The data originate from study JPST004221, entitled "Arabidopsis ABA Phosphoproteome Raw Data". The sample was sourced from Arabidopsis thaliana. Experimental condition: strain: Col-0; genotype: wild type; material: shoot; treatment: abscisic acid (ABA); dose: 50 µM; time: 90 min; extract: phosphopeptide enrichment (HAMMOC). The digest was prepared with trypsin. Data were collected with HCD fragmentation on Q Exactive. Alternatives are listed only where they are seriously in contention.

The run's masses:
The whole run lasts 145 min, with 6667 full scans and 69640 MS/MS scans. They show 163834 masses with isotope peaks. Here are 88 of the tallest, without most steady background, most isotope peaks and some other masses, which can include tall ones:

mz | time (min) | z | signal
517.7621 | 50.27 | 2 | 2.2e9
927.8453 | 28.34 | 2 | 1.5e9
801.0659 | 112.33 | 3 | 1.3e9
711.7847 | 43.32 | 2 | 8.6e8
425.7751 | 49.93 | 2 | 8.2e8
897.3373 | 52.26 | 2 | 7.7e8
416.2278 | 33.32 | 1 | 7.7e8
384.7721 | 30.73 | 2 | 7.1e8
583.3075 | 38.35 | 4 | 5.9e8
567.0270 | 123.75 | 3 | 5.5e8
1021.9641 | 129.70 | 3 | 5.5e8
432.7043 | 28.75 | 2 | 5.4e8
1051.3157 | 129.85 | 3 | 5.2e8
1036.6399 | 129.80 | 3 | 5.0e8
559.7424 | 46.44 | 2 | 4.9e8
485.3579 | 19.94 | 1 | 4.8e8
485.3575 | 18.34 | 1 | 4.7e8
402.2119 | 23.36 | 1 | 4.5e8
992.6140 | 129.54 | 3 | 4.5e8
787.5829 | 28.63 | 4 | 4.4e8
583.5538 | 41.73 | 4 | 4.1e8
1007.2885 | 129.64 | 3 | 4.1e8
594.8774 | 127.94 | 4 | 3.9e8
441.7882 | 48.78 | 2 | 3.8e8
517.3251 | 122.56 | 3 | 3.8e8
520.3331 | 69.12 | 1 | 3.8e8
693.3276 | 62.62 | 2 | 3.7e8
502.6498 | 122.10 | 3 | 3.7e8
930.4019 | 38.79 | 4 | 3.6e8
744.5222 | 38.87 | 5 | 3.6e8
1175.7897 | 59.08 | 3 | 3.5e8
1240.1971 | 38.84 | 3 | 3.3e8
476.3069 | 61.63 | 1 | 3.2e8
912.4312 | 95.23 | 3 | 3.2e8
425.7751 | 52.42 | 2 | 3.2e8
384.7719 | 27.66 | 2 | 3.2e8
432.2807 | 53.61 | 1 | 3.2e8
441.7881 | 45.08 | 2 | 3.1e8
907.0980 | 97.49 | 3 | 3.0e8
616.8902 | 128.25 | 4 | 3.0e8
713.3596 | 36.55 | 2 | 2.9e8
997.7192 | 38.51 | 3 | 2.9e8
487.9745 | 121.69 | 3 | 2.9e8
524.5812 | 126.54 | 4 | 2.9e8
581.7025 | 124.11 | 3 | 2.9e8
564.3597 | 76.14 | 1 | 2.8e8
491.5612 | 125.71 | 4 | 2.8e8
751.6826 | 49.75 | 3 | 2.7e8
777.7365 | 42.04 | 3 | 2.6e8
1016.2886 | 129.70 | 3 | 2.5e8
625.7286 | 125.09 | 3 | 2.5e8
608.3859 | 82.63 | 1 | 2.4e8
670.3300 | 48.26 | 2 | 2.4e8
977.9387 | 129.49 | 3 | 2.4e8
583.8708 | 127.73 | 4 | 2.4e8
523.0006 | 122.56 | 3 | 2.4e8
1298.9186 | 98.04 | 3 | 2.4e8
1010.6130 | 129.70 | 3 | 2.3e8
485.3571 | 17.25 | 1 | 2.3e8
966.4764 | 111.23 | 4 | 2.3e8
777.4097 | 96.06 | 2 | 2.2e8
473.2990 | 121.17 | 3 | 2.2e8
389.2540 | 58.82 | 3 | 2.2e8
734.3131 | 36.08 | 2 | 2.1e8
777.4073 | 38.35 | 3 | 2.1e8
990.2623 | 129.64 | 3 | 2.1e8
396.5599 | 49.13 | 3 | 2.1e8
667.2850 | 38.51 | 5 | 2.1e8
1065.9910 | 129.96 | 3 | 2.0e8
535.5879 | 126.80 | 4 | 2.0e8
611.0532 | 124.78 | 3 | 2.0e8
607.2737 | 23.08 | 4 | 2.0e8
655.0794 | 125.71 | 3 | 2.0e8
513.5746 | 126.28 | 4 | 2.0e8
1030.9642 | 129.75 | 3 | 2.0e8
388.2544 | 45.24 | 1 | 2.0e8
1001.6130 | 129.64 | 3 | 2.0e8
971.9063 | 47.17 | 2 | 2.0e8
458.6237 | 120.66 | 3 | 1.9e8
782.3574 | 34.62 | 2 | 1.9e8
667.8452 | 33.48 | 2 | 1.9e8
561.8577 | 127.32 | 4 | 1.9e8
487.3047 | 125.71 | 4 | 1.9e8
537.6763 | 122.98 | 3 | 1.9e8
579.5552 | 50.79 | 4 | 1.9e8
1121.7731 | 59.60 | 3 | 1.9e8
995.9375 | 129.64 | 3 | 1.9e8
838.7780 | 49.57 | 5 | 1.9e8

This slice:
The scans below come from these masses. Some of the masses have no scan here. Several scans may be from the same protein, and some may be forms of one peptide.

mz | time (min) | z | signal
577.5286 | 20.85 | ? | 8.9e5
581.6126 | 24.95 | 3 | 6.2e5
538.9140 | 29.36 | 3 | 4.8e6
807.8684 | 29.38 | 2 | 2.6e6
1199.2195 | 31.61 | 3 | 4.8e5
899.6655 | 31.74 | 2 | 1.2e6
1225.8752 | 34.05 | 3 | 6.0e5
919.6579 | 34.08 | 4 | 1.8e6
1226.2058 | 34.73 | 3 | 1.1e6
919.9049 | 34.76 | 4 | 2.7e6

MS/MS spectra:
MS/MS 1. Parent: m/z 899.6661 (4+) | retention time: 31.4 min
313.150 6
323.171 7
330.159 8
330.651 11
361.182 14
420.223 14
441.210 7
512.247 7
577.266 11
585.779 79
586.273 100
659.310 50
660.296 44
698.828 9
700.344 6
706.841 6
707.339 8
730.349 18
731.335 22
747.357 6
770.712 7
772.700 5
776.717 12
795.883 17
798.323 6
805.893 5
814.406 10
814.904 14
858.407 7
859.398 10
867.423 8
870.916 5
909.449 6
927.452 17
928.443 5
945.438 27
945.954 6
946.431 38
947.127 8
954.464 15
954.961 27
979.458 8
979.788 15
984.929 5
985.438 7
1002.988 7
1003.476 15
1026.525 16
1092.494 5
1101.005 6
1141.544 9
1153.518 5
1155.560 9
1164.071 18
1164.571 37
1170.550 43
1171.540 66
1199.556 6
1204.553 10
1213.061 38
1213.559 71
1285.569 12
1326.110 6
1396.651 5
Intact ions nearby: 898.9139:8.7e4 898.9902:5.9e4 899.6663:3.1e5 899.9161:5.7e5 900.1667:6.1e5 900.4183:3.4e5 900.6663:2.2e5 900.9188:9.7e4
Sequences that fit:
1. KPVQSENGSVNGNTS(+79.97)KPNSPPPQPQSQAPSN(+0.98)GER 45%
2. KPVQSENGSVNGNTS(+79.97)KPNSPPPQPQ(+0.98)SQAPSNGER 20%
3. KPVQSENGSVNGNTS(+79.97)KPNSPPPQ(+0.98)PQSQAPSNGER 15%
4. KPVQSENGSVNGNTS(+79.97)KPNSPPPQPQSQ(+0.98)APSNGER 5%
Protein: CBS domain-containing protein CBSCBSPB3 (CBSCBSPB3, Q9LF97)
Annotated peaks, assuming the first: int(PQS) (313.150), int(PPQ) (323.171), y6++ (330.651), y3+ (361.182), int(PPPQ) (420.223), int(QPQS) (441.210), int(PQSQA) (512.247), y11-H2O++ (577.266), y11++ (586.273), y6+ (660.296), y13++ (698.828), b14++ (706.841), b14++ isotope (707.339), y7+ (731.335), y14++ (747.357), y15++ (795.883), y8+ (859.398), b9-H2O+ (909.449), b9+ (927.452), y9+ (946.431), b19-H3PO4++ (954.464), b19-H3PO4++ isotope (954.961), b28+++ (979.458), b28+++ isotope (979.788), b20-H3PO4++ (1002.988), b10+ (1026.525), y20++ (1092.494), y11-H2O+ (1153.518), b23-H3PO4++ (1164.071), b23-H3PO4++ isotope (1164.571), y11+ (1171.540), b23-NH3++ (1204.553), b23++ (1213.061), b23++ isotope (1213.559), y24++ (1285.569), y25-H2O++ (1326.110), y13+ (1396.651)

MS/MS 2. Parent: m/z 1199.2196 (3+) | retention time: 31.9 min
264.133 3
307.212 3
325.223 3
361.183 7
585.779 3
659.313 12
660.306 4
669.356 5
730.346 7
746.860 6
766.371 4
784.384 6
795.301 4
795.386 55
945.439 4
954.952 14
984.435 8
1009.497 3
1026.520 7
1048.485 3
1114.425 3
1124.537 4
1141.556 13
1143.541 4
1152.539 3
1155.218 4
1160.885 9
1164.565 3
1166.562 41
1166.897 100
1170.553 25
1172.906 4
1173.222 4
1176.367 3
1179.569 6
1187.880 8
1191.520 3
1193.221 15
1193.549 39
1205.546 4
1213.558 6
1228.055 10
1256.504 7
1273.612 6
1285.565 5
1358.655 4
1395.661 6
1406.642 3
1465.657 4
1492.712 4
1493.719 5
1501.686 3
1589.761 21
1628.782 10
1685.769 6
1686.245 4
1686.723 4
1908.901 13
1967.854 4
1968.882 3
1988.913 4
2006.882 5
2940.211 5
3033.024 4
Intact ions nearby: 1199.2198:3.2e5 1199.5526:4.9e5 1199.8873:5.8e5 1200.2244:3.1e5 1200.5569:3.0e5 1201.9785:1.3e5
Sequences that fit:
1. KPVQSENGSVN(+0.98)GNTSKPNS(+79.97)PPPQPQSQAPSNGER 70%
2. KPVQSEN(+0.98)GSVNGNTSKPNS(+79.97)PPPQPQSQAPSNGER 20%
Protein: CBS domain-containing protein CBSCBSPB3 (CBSCBSPB3, Q9LF97)
Annotated peaks, assuming the first: b3-H2O+ (307.212), b3+ (325.223), y3+ (361.183), y11++ (585.779), y6+ (659.313), b6+ (669.356), y7+ (730.346), y14++ (746.860), b7-NH3+ (766.371), y15++ (795.386), y9+ (945.439), b19-H3PO4++ (954.952), y18++ (984.435), b10-NH3+ (1009.497), b10+ (1026.520), y19++ (1048.485), b11+ (1141.556), y11-H2O+ (1152.539), b23-H3PO4++ (1164.565), p-H3PO4+++ (1166.562), p-H3PO4+++ isotope (1166.897), y11+ (1170.553), p-H2O+++ (1193.221), p-NH3+++ (1193.549), b23++ (1213.558), y23++ (1228.055), y24++ (1285.565), y13+ (1395.661), y14+ (1492.712), y14+ isotope (1493.719), y15+ (1589.761), b16+ (1628.782), b19-H3PO4+ (1908.901), y18+ (1967.854), b19+ (2006.882)

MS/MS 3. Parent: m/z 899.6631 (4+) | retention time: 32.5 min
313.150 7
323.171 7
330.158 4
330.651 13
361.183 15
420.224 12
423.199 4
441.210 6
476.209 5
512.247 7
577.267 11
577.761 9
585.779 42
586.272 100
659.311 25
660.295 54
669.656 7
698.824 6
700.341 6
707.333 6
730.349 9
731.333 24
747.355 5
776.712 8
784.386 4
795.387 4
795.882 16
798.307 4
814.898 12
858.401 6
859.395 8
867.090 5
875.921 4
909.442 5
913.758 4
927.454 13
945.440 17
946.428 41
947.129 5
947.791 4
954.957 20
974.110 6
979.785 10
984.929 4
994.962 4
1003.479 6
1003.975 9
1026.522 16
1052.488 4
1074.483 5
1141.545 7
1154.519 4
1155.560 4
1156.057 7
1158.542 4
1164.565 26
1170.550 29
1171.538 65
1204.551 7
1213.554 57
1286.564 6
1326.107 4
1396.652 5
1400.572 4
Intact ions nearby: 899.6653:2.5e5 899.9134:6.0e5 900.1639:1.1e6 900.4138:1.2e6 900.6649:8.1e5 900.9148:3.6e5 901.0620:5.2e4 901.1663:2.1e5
Sequences that fit:
1. KPVQSENGSVNGNT(+79.97)SKPNSPPPQPQSQAPSN(+0.98)GER 90%
Protein: CBS domain-containing protein CBSCBSPB3 (CBSCBSPB3, Q9LF97)
Annotated peaks: int(PQS) (313.150), int(PPQ) (323.171), y6++ (330.651), y3+ (361.183), int(PPPQ) (420.224), int(QPQS) (441.210), y4+ (476.209), int(PQSQA) (512.247), y11-H2O++ (577.267), y11-NH3++ (577.761), y11++ (586.272), y6+ (660.295), y13++ (698.824), y7+ (731.333), y14++ (747.355), y15++ (795.882), y8+ (859.395), b9-H2O+ (909.442), b9+ (927.454), y9+ (946.428), b10+ (1026.522), y10+ (1074.483), y11-NH3+ (1154.519), y11+ (1171.538), b23-NH3++ (1204.551), y25-H2O++ (1326.107), y13+ (1396.652)

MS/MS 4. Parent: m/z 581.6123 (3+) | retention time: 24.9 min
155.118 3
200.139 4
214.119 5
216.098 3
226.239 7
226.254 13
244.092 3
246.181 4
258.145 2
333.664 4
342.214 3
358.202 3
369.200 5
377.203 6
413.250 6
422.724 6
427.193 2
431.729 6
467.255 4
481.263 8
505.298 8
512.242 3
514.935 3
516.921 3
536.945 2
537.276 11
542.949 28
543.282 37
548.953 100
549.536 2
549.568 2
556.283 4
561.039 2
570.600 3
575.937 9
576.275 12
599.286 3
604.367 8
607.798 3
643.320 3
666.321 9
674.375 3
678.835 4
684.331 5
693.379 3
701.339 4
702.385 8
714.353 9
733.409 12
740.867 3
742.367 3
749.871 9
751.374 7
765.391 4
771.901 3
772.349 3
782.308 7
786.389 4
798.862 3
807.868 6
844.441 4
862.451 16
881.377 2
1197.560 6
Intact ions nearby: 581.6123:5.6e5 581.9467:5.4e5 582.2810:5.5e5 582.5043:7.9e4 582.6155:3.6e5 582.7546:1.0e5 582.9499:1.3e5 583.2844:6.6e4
Sequences that fit:
1. KAAAAS(+79.97)SDVEEVKTEK 55%
2. KAAAASS(+79.97)DVEEVKTEK 45%
The doubt is over which residue is modified.
Protein: Fructokinase-like 2, chloroplastic (FLN2, F4I0K2)
Annotated peaks, assuming the first: b2+ (200.139), int(AAA) (214.119), y2-H2O+ (258.145), b4+ (342.214), y6-H2O++ (358.202), y3+ (377.203), b5+ (413.250), y7-H2O++ (422.724), y7++ (431.729), y8++ (481.263), y4+ (505.298), p-H3PO4+++ (548.953), p-NH3+++ (575.937), p-NH3+++ isotope (576.275), y5+ (604.367), b8-H3PO4+ (684.331), y6+ (733.409), b15-H3PO4++ (749.871), y14++ (772.349), b8+ (782.308), b15++ (798.862), y15++ (807.868), y7-H2O+ (844.441), y7+ (862.451), b9+ (881.377)

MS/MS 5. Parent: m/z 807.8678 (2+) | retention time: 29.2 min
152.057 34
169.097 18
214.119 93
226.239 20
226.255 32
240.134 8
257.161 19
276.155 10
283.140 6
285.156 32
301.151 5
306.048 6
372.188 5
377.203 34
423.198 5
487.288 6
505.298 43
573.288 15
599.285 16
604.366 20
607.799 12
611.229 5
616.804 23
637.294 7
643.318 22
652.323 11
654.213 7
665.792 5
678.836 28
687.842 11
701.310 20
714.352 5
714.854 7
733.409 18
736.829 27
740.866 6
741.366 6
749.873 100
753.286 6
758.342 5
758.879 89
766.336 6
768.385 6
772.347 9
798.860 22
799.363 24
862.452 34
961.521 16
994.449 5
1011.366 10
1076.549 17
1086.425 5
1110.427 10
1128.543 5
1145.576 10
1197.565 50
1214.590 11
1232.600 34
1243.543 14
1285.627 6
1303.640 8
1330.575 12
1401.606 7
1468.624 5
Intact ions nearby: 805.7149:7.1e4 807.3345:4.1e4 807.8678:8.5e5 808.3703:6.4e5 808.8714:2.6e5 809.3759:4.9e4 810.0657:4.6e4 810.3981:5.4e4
Sequences that fit:
1. AAAASS(+79.97)DVEEVKTEK 99%
Protein: Fructokinase-like 2, chloroplastic (FLN2, F4I0K2)
Annotated peaks: b3+ (214.119), a4+ (257.161), y2+ (276.155), b4+ (285.156), int(AAAS) (301.151), b5+ (372.188), y3+ (377.203), y4-H2O+ (487.288), y4+ (505.298), y10-H3PO4++ (573.288), y5+ (604.366), y11-H3PO4++ (616.804), y12-H3PO4++ (652.323), b7+ (654.213), y11++ (665.792), y13-H3PO4++ (687.842), y12++ (701.310), y6+ (733.409), y13++ (736.829), b8+ (753.286), p-H3PO4++ (758.879), y14++ (772.347), p-H2O++ (798.860), p-H2O++ isotope (799.363), y7+ (862.452), y8+ (961.521), b10+ (1011.366), y9+ (1076.549), b11+ (1110.427), y10-H3PO4+ (1145.576), y11-H3PO4+ (1232.600), y10+ (1243.543), y12-H3PO4+ (1303.640), y11+ (1330.575), y12+ (1401.606), b14+ (1468.624)

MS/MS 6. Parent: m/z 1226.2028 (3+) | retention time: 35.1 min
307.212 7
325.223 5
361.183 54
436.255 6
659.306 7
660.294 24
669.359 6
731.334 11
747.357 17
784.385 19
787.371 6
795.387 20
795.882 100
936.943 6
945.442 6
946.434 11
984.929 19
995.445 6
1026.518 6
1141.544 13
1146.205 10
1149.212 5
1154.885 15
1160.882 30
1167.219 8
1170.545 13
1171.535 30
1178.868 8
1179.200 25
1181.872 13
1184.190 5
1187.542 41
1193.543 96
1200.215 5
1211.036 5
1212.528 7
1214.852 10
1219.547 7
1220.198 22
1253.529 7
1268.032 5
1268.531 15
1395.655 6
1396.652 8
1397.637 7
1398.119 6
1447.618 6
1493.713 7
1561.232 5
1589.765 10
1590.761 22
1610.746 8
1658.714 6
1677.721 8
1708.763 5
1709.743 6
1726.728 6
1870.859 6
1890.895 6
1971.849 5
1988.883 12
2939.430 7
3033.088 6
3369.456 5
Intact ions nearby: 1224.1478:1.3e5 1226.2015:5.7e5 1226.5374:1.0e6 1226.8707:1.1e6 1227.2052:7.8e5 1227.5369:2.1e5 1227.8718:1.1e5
Sequences that fit:
1. KPVQSENGSVNGNT(+79.97)SKPNS(+79.97)PPPQPQSQAPSN(+0.98)GER selected as M+1 90%
Protein: CBS domain-containing protein CBSCBSPB3 (CBSCBSPB3, Q9LF97)
Annotated peaks: b3-H2O+ (307.212), b3+ (325.223), y3+ (361.183), b4-NH3+ (436.255), y6+ (660.294), b6+ (669.359), y7+ (731.334), y14++ (747.357), y15-NH3++ (787.371), y15++ (795.882), y9+ (946.434), y18++ (984.929), b10+ (1026.518), y11+ (1171.535), y23-H3PO4++ (1219.547), p-NH3+++ (1220.198), y23++ (1268.531), y13+ (1396.652), y27-H3PO4++ (1398.119), y14+ (1493.713), y15+ (1590.761), b32-H2O++ (1677.721), y18-H3PO4+ (1870.859)

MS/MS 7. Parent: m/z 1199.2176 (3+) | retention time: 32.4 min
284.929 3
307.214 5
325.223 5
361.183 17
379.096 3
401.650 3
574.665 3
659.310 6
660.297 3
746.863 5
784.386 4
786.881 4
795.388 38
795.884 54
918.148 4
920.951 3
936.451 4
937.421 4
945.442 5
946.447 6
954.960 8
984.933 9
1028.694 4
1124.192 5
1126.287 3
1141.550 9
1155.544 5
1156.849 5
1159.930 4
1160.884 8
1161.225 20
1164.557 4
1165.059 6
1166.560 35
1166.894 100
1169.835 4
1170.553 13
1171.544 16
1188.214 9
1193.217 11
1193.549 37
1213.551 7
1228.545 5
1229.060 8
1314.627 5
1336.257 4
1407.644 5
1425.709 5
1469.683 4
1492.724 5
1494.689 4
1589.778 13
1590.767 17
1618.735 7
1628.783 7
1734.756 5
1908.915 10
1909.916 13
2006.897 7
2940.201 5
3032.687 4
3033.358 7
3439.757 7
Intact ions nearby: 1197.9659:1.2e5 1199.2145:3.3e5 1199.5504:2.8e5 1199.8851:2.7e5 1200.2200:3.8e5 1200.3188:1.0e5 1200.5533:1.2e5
Sequences that fit:
1. KPVQS(+79.97)EN(+0.98)GSVNGNTSKPNSPPPQPQSQAPSNGER 30%
2. KPVQS(+79.97)ENGSVN(+0.98)GNTSKPNSPPPQPQSQAPSNGER 25%
Protein: CBS domain-containing protein CBSCBSPB3 (CBSCBSPB3, Q9LF97), if the peptide is right
Annotated peaks, assuming the first: b3-H2O+ (307.214), b3+ (325.223), y3+ (361.183), y6+ (659.310), y14++ (746.863), y15-NH3++ (786.881), y15++ (795.388), y15++ isotope (795.884), y9+ (945.442), y9+ isotope (946.447), b19-H3PO4++ (954.960), b23-H3PO4++ (1164.557), b23-H3PO4++ isotope (1165.059), p-H3PO4+++ (1166.560), p-H3PO4+++ isotope (1166.894), y11+ (1170.553), p-H2O+++ (1193.217), p-NH3+++ (1193.549), b23++ (1213.551), y14+ (1492.724), y15+ (1589.778), b19-H3PO4+ (1908.915), b19-H3PO4+ isotope (1909.916), b19+ (2006.897)

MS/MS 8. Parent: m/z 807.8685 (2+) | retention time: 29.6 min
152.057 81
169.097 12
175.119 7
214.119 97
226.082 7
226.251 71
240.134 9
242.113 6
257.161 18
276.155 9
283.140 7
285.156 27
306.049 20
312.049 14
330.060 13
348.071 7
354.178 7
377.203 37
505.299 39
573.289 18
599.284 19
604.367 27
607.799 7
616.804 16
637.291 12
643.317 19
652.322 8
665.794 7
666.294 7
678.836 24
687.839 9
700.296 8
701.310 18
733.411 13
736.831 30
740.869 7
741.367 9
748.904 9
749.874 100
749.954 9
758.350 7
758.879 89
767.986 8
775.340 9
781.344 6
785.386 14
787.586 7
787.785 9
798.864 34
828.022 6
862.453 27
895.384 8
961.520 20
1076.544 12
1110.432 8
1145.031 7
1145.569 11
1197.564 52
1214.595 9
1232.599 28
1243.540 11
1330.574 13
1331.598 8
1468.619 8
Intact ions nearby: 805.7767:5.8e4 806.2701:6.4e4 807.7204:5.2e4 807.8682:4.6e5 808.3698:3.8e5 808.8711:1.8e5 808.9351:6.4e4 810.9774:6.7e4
Same precursor as scan 5 and at about the same time. Shared peaks include that scan's y7+, y8+, y9+, y10+, y11+, y11++, y12++ and y13++.
Sequences that fit:
1. AAAASS(+79.97)DVEEVKTEK 99%
Protein: Fructokinase-like 2, chloroplastic (FLN2, F4I0K2)
Annotated peaks: b3+ (214.119), a4+ (257.161), y2+ (276.155), b4+ (285.156), b5-H2O+ (354.178), y3+ (377.203), y4+ (505.299), y10-H3PO4++ (573.289), y5+ (604.367), y11-H3PO4++ (616.804), y12-H3PO4++ (652.322), y11++ (665.794), y11++ isotope (666.294), y13-H3PO4++ (687.839), y12++ (701.310), y6+ (733.411), y13++ (736.831), p-H3PO4++ (758.879), p-H2O++ (798.864), y7+ (862.453), y8+ (961.520), y9+ (1076.544), b11+ (1110.432), y10-H3PO4+ (1145.569), y11-H3PO4+ (1232.599), y10+ (1243.540), y11+ (1330.574), b14+ (1468.619)

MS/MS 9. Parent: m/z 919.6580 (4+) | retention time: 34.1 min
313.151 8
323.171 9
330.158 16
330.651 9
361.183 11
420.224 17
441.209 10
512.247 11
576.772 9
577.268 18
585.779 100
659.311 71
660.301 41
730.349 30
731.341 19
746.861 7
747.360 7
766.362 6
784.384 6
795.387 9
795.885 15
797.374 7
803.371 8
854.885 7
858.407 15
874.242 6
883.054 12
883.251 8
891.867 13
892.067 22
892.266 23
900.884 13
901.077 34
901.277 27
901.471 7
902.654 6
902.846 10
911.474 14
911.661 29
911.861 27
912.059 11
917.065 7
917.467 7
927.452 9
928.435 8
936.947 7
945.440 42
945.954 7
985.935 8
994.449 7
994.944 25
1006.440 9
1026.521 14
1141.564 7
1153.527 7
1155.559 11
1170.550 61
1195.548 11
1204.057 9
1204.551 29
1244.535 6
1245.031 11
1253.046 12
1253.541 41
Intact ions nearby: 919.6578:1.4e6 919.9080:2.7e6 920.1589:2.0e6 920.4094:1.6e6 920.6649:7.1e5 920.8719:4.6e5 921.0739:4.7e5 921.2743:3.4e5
Sequences that fit:
1. KPVQSENGSVN(+0.98)GNT(+79.97)S(+79.97)KPNSPPPQPQSQAPSNGER 50%
2. KPVQSEN(+0.98)GSVNGNT(+79.97)S(+79.97)KPNSPPPQPQSQAPSNGER 25%
Protein: CBS domain-containing protein CBSCBSPB3 (CBSCBSPB3, Q9LF97), if the peptide is right
Annotated peaks, assuming the first: int(PQS) (313.151), int(PPQ) (323.171), y6++ (330.158), y3+ (361.183), int(PPPQ) (420.224), int(QPQS) (441.209), int(PQSQA) (512.247), y11-H2O++ (576.772), y11-NH3++ (577.268), y11++ (585.779), y6+ (659.311), y7+ (730.349), y14++ (746.861), y14++ isotope (747.360), y15++ (795.387), y15++ isotope (795.885), y8+ (858.407), y25+++ (917.065), b9+ (927.452), y9+ (945.440), b19-H3PO4++ (994.944), b28+++ (1006.440), b10+ (1026.521), y11-NH3+ (1153.527), y11+ (1170.550), b23-H3PO4++ (1204.551), b23-H2O++ (1244.535), b23-NH3++ (1245.031), b23++ (1253.541)

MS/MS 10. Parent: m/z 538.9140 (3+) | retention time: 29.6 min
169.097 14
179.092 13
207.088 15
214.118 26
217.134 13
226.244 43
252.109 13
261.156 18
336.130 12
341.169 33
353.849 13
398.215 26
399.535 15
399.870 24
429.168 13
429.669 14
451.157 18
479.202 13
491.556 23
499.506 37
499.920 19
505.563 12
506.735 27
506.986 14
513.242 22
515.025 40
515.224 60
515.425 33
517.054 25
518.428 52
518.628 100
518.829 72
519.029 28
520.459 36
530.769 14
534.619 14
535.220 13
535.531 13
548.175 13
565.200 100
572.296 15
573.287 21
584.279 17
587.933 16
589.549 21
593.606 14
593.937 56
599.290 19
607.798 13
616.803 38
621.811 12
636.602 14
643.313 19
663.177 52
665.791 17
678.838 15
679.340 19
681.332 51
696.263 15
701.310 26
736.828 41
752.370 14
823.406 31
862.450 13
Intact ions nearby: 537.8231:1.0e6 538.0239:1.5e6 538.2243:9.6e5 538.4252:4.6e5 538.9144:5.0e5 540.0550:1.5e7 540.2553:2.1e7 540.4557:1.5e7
Same neutral mass as scan 5, in a different charge state and at about the same time. Shared peaks include scan 5's b3+, y7+, y11++, y12++ and y13++.
Sequences that fit:
1. AAAASS(+79.97)DVEEVKTEK 80%
2. AAAASSDVEEVKT(+79.97)EK 5%
The doubt is over which residue is modified.
Protein: Fructokinase-like 2, chloroplastic (FLN2, F4I0K2)
Annotated peaks, assuming the first: b3+ (214.118), y13+++ (491.556), y10-H3PO4++ (573.287), y11-H3PO4++ (616.803), y11++ (665.791), y12++ (701.310), y13++ (736.828), y7+ (862.450)

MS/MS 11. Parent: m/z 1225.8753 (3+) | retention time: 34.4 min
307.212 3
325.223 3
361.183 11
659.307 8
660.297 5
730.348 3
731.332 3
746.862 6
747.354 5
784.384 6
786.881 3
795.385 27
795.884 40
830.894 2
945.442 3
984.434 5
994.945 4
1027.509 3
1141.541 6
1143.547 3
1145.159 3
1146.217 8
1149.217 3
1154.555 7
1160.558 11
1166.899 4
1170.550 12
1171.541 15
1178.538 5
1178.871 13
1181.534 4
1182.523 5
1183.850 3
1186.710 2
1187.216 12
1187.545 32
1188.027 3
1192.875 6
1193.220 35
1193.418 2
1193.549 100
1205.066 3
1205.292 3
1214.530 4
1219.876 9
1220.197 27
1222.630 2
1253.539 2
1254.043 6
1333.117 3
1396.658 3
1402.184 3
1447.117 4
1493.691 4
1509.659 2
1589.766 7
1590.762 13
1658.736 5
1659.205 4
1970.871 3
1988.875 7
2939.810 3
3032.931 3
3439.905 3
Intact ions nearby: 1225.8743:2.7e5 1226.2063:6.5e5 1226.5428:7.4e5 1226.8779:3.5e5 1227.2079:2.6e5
Sequences that fit:
1. KPVQSEN(+0.98)GSVNGNT(+79.97)SKPNS(+79.97)PPPQPQSQAPSNGER 85%
Protein: CBS domain-containing protein CBSCBSPB3 (CBSCBSPB3, Q9LF97)
Annotated peaks: b3-H2O+ (307.212), b3+ (325.223), y3+ (361.183), y6+ (659.307), y7+ (730.348), y14++ (746.862), b7+ (784.384), y15-NH3++ (786.881), y15++ (795.385), y15++ isotope (795.884), y9+ (945.442), y18++ (984.434), b19-H3PO4++ (994.945), b10+ (1027.509), b11+ (1141.541), y11+ (1170.550), b12-NH3+ (1181.534), p-H3PO4+++ (1193.220), p-H3PO4+++ isotope (1193.549), p-H2O+++ (1219.876), p-NH3+++ (1220.197), b23++ (1253.539), b23++ isotope (1254.043), y15+ (1589.766), b19-H3PO4+ (1988.875)

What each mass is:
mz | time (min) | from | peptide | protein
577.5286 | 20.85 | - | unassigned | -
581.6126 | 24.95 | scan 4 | KAAAAS(+79.97)SDVEEVKTEK (site uncertain) | FLN2
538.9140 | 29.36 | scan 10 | AAAASS(+79.97)DVEEVKTEK (site uncertain) | FLN2
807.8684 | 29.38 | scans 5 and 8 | AAAASS(+79.97)DVEEVKTEK | FLN2
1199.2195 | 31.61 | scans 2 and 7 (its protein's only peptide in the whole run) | KPVQSENGSVN(+0.98)GNTSKPNS(+79.97)PPPQPQSQAPSNGER (uncertain) | CBSCBSPB3 (rests on one peptide)
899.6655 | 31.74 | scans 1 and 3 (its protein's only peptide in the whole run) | KPVQSENGSVNGNT(+79.97)SKPNSPPPQPQSQAPSN(+0.98)GER | CBSCBSPB3 (rests on one peptide)
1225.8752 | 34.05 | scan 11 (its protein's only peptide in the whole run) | KPVQSEN(+0.98)GSVNGNT(+79.97)SKPNS(+79.97)PPPQPQSQAPSNGER | CBSCBSPB3 (rests on one peptide)
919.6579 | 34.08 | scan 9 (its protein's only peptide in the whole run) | KPVQSENGSVN(+0.98)GNT(+79.97)S(+79.97)KPNSPPPQPQSQAPSNGER (only a guess) | CBSCBSPB3, if the peptide is right (rests on one peptide)
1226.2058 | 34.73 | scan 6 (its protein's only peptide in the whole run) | KPVQSENGSVNGNT(+79.97)SKPNS(+79.97)PPPQPQSQAPSN(+0.98)GER selected as M+1 | CBSCBSPB3 (rests on one peptide)
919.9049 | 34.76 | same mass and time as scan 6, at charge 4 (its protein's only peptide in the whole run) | KPVQSENGSVNGNT(+79.97)SKPNS(+79.97)PPPQPQSQAPSN(+0.98)GER selected as M+1 | CBSCBSPB3 (rests on one peptide)

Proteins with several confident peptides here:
- Scans 4, 5, 8 and 10: 2 peptides of Fructokinase-like 2, chloroplastic (FLN2, F4I0K2). These scans cover residues 125-140 of its 614 residues.